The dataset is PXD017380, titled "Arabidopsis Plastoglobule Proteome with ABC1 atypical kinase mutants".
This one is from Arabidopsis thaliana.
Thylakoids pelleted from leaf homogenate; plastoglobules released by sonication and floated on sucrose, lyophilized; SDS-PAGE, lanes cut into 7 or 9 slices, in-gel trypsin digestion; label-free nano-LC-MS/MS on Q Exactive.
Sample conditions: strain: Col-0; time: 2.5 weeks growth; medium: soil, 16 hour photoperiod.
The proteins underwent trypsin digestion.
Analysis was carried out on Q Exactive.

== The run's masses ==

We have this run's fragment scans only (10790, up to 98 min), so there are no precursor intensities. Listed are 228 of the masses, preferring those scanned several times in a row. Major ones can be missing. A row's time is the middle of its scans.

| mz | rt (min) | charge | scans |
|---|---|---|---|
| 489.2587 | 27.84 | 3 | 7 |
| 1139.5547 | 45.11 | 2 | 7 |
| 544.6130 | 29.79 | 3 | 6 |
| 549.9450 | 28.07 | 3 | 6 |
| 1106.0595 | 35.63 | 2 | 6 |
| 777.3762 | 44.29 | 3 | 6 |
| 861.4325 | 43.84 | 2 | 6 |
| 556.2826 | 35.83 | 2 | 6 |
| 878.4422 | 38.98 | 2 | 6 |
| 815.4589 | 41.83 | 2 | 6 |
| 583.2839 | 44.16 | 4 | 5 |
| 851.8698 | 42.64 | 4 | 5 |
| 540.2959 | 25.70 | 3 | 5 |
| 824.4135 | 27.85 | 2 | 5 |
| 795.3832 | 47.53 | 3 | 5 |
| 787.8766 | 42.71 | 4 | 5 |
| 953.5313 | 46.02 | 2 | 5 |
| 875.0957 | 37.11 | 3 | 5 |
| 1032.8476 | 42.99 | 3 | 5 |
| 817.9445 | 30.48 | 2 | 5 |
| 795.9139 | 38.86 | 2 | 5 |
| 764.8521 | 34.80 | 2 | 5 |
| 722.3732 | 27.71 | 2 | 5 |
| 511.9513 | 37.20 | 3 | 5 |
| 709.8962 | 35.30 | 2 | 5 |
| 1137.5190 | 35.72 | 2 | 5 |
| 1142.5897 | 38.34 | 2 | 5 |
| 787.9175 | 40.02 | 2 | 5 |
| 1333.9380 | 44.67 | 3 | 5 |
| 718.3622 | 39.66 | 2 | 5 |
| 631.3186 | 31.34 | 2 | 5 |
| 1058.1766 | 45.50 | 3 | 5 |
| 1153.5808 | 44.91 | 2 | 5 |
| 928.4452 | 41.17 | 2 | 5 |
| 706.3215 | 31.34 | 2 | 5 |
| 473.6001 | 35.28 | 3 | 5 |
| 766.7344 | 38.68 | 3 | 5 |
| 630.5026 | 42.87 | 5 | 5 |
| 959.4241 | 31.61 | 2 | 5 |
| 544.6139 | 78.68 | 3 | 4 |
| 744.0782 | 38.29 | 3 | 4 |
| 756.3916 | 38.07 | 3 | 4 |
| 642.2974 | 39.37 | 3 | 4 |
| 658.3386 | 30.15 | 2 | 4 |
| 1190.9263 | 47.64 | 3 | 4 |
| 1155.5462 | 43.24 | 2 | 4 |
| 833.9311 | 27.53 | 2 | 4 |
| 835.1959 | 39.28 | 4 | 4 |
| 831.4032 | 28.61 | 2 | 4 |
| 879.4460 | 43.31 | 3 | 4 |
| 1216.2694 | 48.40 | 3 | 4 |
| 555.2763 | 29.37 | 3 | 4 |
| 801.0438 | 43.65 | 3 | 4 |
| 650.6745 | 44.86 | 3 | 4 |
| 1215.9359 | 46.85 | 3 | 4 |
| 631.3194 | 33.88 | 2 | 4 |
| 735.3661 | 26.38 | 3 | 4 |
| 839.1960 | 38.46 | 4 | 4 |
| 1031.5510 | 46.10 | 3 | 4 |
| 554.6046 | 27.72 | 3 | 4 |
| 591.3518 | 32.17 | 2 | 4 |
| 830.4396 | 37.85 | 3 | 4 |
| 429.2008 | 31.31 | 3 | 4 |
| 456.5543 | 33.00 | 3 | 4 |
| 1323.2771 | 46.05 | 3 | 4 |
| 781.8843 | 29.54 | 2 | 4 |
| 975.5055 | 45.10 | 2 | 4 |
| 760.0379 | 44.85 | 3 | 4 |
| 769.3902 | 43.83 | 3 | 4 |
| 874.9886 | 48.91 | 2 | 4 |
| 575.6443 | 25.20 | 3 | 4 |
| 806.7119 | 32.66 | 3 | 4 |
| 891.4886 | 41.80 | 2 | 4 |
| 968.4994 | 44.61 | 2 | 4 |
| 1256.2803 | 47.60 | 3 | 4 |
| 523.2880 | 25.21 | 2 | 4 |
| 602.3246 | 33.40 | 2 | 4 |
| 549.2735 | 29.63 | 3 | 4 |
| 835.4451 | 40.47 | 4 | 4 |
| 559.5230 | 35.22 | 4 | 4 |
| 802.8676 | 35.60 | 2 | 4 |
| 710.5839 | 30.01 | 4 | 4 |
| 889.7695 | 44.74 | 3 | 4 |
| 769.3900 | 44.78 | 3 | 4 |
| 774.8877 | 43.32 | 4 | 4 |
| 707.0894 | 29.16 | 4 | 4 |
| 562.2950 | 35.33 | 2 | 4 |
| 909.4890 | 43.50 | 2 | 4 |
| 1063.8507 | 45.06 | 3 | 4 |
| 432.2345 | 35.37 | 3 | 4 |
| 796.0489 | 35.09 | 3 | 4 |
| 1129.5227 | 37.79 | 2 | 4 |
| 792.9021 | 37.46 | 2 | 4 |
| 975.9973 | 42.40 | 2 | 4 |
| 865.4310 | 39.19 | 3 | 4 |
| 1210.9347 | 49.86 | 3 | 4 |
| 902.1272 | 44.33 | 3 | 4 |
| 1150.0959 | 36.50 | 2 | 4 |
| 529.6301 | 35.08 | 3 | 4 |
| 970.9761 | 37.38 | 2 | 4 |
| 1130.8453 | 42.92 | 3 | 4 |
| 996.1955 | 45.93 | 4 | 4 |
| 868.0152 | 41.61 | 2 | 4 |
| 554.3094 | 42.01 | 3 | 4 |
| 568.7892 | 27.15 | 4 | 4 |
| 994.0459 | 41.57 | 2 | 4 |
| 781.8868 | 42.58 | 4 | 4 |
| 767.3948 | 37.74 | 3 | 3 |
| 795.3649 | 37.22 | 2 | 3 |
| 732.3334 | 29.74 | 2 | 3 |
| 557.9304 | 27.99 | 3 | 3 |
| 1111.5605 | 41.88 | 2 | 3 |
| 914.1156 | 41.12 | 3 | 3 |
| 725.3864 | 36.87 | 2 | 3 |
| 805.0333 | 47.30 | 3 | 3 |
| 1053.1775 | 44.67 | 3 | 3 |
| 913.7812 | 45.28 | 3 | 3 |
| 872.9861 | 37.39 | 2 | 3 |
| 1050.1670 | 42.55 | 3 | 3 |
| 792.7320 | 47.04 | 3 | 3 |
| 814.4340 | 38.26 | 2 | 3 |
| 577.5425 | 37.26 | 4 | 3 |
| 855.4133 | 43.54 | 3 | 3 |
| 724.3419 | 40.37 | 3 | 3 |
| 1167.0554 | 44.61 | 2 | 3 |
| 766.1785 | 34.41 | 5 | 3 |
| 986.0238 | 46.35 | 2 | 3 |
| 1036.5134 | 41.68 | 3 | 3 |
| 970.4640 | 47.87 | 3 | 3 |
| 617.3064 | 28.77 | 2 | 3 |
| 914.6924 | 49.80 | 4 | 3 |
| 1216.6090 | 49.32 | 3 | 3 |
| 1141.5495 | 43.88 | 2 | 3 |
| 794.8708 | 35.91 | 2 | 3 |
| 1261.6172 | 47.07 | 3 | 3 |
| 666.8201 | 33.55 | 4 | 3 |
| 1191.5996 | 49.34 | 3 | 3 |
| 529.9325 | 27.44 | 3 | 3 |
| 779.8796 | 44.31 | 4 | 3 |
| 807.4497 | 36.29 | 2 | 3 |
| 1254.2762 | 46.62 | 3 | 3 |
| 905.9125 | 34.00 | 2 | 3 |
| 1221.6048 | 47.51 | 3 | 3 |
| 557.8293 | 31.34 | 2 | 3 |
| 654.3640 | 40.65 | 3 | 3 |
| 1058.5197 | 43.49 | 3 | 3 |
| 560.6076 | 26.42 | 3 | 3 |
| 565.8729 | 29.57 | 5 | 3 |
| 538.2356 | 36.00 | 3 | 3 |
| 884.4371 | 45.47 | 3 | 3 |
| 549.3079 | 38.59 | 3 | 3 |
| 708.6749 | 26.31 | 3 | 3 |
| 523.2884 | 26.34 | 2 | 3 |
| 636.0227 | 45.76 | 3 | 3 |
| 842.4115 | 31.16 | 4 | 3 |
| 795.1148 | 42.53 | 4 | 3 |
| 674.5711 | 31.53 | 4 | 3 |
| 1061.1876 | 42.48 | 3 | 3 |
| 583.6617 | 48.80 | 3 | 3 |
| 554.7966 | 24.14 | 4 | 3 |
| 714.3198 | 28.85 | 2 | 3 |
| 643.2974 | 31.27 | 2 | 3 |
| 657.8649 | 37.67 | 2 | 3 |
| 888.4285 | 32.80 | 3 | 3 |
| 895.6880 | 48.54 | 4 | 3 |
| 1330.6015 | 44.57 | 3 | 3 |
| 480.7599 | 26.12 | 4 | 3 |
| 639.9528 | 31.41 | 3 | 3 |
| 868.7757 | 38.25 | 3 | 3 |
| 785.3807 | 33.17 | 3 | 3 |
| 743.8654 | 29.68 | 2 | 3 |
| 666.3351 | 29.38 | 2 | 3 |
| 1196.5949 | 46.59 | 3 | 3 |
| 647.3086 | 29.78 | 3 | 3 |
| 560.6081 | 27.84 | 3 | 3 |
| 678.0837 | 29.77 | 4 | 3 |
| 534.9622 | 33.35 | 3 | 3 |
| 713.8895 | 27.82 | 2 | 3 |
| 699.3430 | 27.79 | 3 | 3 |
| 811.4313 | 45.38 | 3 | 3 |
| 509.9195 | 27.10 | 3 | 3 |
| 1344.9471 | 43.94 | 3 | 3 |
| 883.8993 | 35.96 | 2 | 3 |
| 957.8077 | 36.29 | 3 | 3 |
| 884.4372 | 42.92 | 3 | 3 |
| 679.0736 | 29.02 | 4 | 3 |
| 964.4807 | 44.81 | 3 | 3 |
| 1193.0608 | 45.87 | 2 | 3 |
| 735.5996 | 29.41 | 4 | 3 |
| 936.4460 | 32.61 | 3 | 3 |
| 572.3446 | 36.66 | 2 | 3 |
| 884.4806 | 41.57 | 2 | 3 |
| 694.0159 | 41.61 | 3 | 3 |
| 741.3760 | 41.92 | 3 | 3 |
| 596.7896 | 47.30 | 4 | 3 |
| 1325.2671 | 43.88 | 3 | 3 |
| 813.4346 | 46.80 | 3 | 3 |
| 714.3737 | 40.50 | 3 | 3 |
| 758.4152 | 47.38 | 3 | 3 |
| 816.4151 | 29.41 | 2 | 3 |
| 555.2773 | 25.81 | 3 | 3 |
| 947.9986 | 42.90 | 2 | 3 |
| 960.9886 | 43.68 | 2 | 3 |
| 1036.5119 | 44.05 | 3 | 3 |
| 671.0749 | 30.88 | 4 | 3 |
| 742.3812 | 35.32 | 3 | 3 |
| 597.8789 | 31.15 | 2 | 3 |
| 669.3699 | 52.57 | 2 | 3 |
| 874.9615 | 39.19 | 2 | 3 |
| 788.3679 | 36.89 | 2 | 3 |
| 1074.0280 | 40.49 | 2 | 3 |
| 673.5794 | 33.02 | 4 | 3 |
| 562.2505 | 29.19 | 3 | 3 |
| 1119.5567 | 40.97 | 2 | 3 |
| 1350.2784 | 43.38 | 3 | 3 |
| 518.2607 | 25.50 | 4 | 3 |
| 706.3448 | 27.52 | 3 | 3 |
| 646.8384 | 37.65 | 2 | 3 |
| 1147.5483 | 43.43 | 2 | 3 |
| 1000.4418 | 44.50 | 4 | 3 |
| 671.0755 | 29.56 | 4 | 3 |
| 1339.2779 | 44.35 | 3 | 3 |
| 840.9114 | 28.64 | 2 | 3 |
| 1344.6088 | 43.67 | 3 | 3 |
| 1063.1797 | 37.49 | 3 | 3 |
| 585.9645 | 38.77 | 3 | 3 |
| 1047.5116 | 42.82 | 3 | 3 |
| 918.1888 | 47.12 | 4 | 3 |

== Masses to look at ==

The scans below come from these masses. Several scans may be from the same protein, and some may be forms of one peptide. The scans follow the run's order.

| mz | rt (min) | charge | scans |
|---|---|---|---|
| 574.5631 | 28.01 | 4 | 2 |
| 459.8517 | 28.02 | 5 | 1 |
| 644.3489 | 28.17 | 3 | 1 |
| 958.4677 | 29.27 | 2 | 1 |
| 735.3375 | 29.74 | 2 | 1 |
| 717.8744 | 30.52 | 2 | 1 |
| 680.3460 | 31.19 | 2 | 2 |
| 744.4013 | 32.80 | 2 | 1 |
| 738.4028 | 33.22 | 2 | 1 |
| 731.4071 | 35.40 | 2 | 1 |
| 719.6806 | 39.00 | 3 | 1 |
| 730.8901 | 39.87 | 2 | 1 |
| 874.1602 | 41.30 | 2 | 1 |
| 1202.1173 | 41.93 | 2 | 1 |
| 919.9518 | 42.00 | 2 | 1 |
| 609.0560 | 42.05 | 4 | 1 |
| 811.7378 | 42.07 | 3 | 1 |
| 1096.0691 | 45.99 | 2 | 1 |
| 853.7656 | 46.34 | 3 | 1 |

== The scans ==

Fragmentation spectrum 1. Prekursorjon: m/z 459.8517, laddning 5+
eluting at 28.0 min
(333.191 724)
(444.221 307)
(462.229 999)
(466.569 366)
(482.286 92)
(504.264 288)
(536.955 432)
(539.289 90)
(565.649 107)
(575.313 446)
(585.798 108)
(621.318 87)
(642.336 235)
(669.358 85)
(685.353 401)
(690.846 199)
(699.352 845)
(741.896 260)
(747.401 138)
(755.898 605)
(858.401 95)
Fragment annotation:
y3: 333.191
y4-H2O: 444.221
y4: 462.229
b12^3: 466.569
b13^3: 504.264
y5: 575.313
b6: 669.358
b12-NH3^2: 690.846
b12^2: 699.352
b13^2: 755.898
Putative peptide: VQNVVEKPHNDHLPLLEASR (prob. 0.90)

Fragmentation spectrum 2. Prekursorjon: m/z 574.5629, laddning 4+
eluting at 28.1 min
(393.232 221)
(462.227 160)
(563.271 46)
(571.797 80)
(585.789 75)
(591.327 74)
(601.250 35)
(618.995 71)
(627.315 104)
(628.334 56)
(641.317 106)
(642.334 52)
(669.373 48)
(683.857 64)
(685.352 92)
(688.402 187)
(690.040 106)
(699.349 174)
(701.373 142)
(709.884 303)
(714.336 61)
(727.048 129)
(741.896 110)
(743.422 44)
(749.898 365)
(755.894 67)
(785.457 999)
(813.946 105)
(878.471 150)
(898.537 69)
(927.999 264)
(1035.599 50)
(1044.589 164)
The same neutral mass as scan 1, at another charge and at about the same time. Recurring here: that scan's b12^2, b13^2 and y4.
Fragment annotation:
y7^2: 393.232
y4: 462.227
internal PHNDH: 601.250
y16^3: 618.995
y6: 688.402
y18^3: 690.040
b12^2: 699.349
y12^2: 701.373
internal PHNDHL: 714.336
y13^2: 749.898
b13^2: 755.894
y7: 785.457
y14^2: 813.946
y15^2: 878.471
y8: 898.537
y16^2: 927.999
y9: 1035.599
Putative peptide: VQNVVEKPHNDHLPLLEASR (prob. 0.99)

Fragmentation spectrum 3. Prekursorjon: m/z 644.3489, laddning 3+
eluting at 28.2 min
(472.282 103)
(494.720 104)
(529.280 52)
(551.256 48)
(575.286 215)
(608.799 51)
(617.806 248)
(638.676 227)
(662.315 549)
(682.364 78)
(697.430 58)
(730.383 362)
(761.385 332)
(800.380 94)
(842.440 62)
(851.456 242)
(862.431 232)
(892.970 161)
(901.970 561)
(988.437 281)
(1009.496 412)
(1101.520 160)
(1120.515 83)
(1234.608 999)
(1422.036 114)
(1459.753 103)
Fragment annotation:
b4: 472.282
y5: 575.286
y11-H2O^2: 608.799
y11^2: 617.806
p-NH3^3: 638.676
y6: 662.315
b6: 697.430
y13^2: 730.383
y7: 761.385
y15-H2O^2: 842.440
y15^2: 851.456
y8: 862.431
y16-H2O^2: 892.970
y16^2: 901.970
y9: 1009.496
y10-NH3: 1120.515
y11: 1234.608
y13: 1459.753
Putative peptide: KTELPKPQFTVSPSTDR (prob. 0.99)

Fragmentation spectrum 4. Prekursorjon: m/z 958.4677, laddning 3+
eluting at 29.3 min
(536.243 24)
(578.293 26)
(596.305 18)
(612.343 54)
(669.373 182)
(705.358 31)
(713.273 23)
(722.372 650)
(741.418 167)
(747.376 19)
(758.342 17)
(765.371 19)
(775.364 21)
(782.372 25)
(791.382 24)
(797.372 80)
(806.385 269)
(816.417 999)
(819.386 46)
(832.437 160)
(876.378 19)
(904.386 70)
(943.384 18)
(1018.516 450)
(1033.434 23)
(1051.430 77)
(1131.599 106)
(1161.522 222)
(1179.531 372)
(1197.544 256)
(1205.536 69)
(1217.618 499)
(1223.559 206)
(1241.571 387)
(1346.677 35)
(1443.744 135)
Fragment annotation: none made
Putative peptide: none found

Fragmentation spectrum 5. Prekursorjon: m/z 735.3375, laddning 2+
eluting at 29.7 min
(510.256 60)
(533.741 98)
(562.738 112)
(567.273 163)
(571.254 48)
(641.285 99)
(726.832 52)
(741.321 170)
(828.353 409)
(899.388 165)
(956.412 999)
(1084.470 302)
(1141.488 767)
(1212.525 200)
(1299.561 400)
Fragment annotation:
y4: 510.256
y10-H2O^2: 533.741
y11-NH3^2: 562.738
y5: 567.273
y11^2: 571.254
y13-H2O^2: 641.285
p-NH3^2: 726.832
y6: 741.321
y7: 828.353
y8: 899.388
y9: 956.412
y10: 1084.470
y11: 1141.488
y12: 1212.525
y13: 1299.561
Putative peptide: GISAGQGASC[+71.0371]GFGMR (prob. 0.90)

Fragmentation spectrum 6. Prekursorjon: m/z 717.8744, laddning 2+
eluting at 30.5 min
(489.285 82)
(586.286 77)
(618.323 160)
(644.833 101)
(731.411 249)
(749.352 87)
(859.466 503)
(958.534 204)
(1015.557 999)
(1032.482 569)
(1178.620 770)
Fragment annotation:
y4: 489.285
y5: 618.323
y11-H2O^2: 644.833
y6: 731.411
y7: 859.466
y8: 958.534
y9: 1015.557
y10: 1178.620
Putative peptide: GAQYGVQLENTVR (prob. 0.99)

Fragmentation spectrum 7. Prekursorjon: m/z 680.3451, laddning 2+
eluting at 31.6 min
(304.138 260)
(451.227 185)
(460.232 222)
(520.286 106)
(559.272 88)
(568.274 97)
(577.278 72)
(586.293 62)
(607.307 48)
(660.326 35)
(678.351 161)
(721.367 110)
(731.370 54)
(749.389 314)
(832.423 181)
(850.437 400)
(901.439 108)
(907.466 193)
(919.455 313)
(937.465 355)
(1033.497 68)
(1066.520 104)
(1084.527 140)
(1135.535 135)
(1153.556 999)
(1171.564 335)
Fragment annotation: none made
Putative peptide: unidentified

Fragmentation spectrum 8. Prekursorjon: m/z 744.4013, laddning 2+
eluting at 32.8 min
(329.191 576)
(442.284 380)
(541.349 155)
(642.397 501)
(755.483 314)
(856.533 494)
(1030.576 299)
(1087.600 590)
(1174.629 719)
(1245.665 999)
Fragment annotation:
y3: 329.191
y4: 442.284
y5: 541.349
y6: 642.397
y7: 755.483
y8: 856.533
y9: 1030.576
y10: 1087.600
y11: 1174.629
y12: 1245.665
Putative peptide: LEASGC[+71.0371]TLTVLPGR (prob. 0.90)

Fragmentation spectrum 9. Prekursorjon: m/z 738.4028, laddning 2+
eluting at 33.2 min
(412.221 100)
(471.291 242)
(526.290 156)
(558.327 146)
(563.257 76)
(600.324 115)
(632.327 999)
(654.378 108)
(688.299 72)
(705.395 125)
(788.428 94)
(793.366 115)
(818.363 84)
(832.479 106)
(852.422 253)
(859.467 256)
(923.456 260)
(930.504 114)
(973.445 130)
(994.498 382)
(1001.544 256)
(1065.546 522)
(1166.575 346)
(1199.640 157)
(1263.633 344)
Fragment annotation:
y4: 471.291
y5: 558.327
y12-CH4SO^2: 600.324
y12^2: 632.327
y6: 705.395
y7-CH4SO: 788.428
y7: 852.422
y8-CH4SO: 859.467
y8: 923.456
y9-CH4SO: 930.504
y9: 994.498
y10-CH4SO: 1001.544
y10: 1065.546
y11: 1166.575
y12-CH4SO: 1199.640
y12: 1263.633
Putative peptide: LVPTAAAM(ox)FSPNLK (prob. 0.99)

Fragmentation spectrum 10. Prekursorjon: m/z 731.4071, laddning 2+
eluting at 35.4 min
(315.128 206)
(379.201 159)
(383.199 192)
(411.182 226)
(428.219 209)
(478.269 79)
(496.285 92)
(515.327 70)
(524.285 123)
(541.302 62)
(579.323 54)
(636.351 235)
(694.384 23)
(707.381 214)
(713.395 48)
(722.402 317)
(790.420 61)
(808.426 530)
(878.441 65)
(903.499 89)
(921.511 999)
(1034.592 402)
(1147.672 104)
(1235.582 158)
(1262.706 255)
Fragment annotation:
b3: 315.128
y3: 379.201
b4-NH3: 411.182
b4: 428.219
y4: 478.269
b5: 541.302
y5: 579.323
y6: 636.351
y7: 707.381
p-H2O^2: 722.402
y8-H2O: 790.420
y8: 808.426
y9-H2O: 903.499
y9: 921.511
y10: 1034.592
y11: 1147.672
y12: 1262.706
Putative peptide: QADLILTAGTVTMK (prob. 0.99)

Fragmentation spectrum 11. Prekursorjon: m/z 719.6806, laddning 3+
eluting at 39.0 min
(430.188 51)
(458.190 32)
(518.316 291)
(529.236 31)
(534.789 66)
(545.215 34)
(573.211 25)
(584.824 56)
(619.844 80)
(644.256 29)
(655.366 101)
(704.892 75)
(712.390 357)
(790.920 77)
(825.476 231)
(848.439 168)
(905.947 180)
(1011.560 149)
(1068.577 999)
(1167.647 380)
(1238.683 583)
Fragment annotation: none made
Putative peptide: none found

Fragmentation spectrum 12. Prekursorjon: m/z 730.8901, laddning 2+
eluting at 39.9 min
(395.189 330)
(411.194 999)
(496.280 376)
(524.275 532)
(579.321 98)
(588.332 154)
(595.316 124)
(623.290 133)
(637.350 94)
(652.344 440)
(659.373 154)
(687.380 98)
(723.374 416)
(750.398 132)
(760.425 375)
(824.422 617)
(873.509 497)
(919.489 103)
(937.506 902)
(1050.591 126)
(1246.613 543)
Fragment annotation:
b4: 411.194
a5: 496.280
b5: 524.275
y5: 595.316
b6: 637.350
y6: 652.344
y7-CH4SO: 659.373
y7: 723.374
y8-CH4SO: 760.425
y8: 824.422
y9-CH4SO: 873.509
y9-H2O: 919.489
y9: 937.506
y10: 1050.591
Putative peptide: (pyro)-QADLILTAGTVTM(ox)K (prob. 0.99)

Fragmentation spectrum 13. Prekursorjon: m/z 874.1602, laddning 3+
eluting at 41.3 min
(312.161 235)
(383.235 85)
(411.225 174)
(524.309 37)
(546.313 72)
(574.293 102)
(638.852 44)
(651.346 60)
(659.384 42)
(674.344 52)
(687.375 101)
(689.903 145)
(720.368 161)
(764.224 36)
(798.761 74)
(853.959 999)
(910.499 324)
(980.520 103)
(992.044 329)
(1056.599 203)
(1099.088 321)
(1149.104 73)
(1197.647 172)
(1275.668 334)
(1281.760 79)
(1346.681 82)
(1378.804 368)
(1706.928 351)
Fragment annotation:
internal PVDV: 411.225
internal PVDVY: 574.293
internal PVDVYL: 687.375
y13^2: 689.903
y16^2: 853.959
y17^2: 910.499
b18^2: 980.520
y18^2: 992.044
y10: 1056.599
y20^2: 1099.088
y12: 1281.760
y13: 1378.804
y16: 1706.928
Putative peptide: LIPVDVYLPGC[+71.0371]PPKPEAVIDAITK picked at isotope +1 (prob. 0.90)

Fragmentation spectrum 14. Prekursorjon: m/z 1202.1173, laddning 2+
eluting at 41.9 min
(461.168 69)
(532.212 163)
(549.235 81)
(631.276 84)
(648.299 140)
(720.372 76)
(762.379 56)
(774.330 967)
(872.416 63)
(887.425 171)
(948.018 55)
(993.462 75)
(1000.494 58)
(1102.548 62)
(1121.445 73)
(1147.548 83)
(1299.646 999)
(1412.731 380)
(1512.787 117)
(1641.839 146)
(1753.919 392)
Fragment annotation: none made
Putative peptide: unassigned

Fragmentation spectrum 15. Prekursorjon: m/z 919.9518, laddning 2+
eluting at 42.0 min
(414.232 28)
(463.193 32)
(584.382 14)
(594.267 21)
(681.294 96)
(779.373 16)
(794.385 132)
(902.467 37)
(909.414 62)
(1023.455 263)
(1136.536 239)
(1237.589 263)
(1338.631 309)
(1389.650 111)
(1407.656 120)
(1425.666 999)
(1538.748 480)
Fragment annotation:
b4: 414.232
y3-NH3: 463.193
y4: 594.267
y5: 681.294
y6: 794.385
y7: 909.414
y8: 1023.455
y9: 1136.536
y10: 1237.589
y11: 1338.631
y12-H2O: 1407.656
y12: 1425.666
y13: 1538.748
Putative peptide: NSVISTTLNDLSNW(diox)SR (prob. 0.85)

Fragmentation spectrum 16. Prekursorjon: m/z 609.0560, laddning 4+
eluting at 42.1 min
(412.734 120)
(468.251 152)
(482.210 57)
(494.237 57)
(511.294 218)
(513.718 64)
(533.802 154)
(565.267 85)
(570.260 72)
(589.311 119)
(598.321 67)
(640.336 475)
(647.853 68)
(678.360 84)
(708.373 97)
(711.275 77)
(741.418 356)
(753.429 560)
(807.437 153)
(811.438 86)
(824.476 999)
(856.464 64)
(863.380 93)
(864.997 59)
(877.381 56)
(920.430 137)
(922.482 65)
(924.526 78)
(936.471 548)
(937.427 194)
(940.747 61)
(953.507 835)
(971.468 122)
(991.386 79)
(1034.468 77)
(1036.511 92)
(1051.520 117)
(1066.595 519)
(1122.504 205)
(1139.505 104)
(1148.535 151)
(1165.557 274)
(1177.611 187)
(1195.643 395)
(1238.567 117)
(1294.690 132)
Fragment annotation:
y7^2: 412.734
y8-H2O^2: 468.251
internal LENH: 494.237
y4: 511.294
b10^2: 513.718
y9^2: 533.802
b11^2: 570.260
y10-H2O^2: 589.311
y10^2: 598.321
y5: 640.336
y11^2: 647.853
y6: 753.429
y7-NH3: 807.437
y7: 824.476
y15-NH3^2: 856.464
y15^2: 864.997
y8-NH3: 936.471
y8: 953.507
y9: 1066.595
b11: 1139.505
y10-H2O: 1177.611
y10: 1195.643
b12: 1238.567
y11: 1294.690
Putative peptide: DSNDGSEHALLVELEALENHLK (prob. 0.90)

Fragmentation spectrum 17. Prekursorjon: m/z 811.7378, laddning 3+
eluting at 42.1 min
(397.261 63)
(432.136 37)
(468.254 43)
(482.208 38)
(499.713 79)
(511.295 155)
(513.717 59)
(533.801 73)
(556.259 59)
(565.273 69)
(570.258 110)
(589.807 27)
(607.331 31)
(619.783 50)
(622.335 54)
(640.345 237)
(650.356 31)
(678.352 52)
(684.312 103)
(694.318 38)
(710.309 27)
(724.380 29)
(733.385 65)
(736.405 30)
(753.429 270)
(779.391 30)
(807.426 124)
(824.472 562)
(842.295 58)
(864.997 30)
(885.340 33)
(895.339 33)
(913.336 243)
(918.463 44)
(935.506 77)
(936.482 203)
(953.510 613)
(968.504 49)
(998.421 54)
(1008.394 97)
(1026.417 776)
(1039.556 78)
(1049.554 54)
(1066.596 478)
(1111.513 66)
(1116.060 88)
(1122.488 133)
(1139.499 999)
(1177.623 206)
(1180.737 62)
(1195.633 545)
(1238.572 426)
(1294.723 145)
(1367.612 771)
Same neutral mass as scan 16, in a different charge state and at about the same time. Shared peaks include that scan's y5, y6, y7, y8, y9, y9^2, y10 and y15^2.
Fragment annotation:
y3: 397.261
b4: 432.136
y8-H2O^2: 468.254
y4: 511.295
b10^2: 513.717
y9^2: 533.801
b11^2: 570.258
y10-NH3^2: 589.807
b12^2: 619.783
y5-H2O: 622.335
y5: 640.345
b13^2: 684.312
y6-NH3: 736.405
y6: 753.429
y7-NH3: 807.426
y7: 824.472
b8: 842.295
y15^2: 864.997
a9: 885.340
b9-H2O: 895.339
b9: 913.336
y8-H2O: 935.506
y8-NH3: 936.482
y8: 953.510
a10: 998.421
b10-H2O: 1008.394
b10: 1026.417
y9-NH3: 1049.554
y9: 1066.596
a11: 1111.513
y20^2: 1116.060
b11-NH3: 1122.488
b11: 1139.499
y10-H2O: 1177.623
y10: 1195.633
b12: 1238.572
y11: 1294.723
b13: 1367.612
Putative peptide: DSNDGSEHALLVELEALENHLK (prob. 0.99)

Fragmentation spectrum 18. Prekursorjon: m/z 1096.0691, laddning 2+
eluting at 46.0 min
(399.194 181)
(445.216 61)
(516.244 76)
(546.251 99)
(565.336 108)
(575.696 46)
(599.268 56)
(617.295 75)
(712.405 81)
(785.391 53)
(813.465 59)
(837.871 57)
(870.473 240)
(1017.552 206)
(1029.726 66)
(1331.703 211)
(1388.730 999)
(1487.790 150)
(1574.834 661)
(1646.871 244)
Fragment annotation:
b4: 399.194
internal PAEFA: 516.244
b5: 546.251
y5: 565.336
b6: 617.295
y6: 712.405
b8-H2O: 785.391
y7: 813.465
y8: 870.473
y9: 1017.552
y12: 1331.703
y13: 1388.730
y14: 1487.790
y15: 1574.834
Putative peptide: TPAEFASVGSNIFGTFGTFLK (prob. 0.90)

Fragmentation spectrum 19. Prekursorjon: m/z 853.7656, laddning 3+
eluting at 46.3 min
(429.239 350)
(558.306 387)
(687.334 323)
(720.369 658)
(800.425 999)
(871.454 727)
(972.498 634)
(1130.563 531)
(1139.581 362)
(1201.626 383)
Fragment annotation:
y5: 429.239
y7: 687.334
y8: 800.425
y9: 871.454
y10: 972.498
y12: 1130.563
y13: 1201.626
Putative peptide: YSGISYADLFQLASATAIEEAGGPK (prob. 0.90)

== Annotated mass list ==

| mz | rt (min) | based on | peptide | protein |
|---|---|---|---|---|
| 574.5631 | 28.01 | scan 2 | VQNVVEKPHNDHLPLLEASR | hypothetical protein (A0A7G2EHY1) |
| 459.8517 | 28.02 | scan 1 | VQNVVEKPHNDHLPLLEASR | hypothetical protein (A0A7G2EHY1) |
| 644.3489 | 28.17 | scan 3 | KTELPKPQFTVSPSTDR | GAMMACAL1 |
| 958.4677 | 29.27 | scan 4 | unlabelled | - |
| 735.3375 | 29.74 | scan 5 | GISAGQGASC[+71.0371]GFGMR | RPL15 |
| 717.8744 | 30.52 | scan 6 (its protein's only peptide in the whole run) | GAQYGVQLENTVR | CHI3 (rests on one peptide) |
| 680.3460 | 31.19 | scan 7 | unlabelled | - |
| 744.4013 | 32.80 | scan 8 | LEASGC[+71.0371]TLTVLPGR | RPL15 |
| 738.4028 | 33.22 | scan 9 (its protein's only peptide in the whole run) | LVPTAAAM(ox)FSPNLK | hypothetical protein (A0A654EBB4) (rests on one peptide) |
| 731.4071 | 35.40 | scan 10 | QADLILTAGTVTMK | ndhK |
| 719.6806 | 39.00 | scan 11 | unlabelled | - |
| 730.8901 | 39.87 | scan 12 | (pyro)-QADLILTAGTVTM(ox)K | ndhK |
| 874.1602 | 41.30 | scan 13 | LIPVDVYLPGC[+71.0371]PPKPEAVIDAITK picked at isotope +1 | ndhK |
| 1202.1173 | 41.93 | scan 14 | unlabelled | - |
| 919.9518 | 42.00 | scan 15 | NSVISTTLNDLSNW(diox)SR | ndhK |
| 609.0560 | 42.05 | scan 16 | DSNDGSEHALLVELEALENHLK | DHAR1 |
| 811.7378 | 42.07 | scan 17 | DSNDGSEHALLVELEALENHLK | DHAR1 |
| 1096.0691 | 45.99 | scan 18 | TPAEFASVGSNIFGTFGTFLK | DHAR1 |
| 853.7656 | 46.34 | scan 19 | YSGISYADLFQLASATAIEEAGGPK | APXS |

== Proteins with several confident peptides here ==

- Scans 5 and 8: 2 peptides of Large ribosomal subunit protein uL15c (RPL15, P25873). These scans cover residues 102-116 and 226-239 of its 277 residues.
- Scans 10, 12, 13 and 15: 3 peptides of NAD(P)H-quinone oxidoreductase subunit K, chloroplastic (ndhK, P56756). These scans cover residues 15-30, 71-84 and 129-152 of its 225 residues.
- Scans 16, 17 and 18: 2 peptides of Glutathione S-transferase DHAR1, mitochondrial (DHAR1, Q9FWR4). These scans cover residues 91-111 and 114-135 of its 213 residues.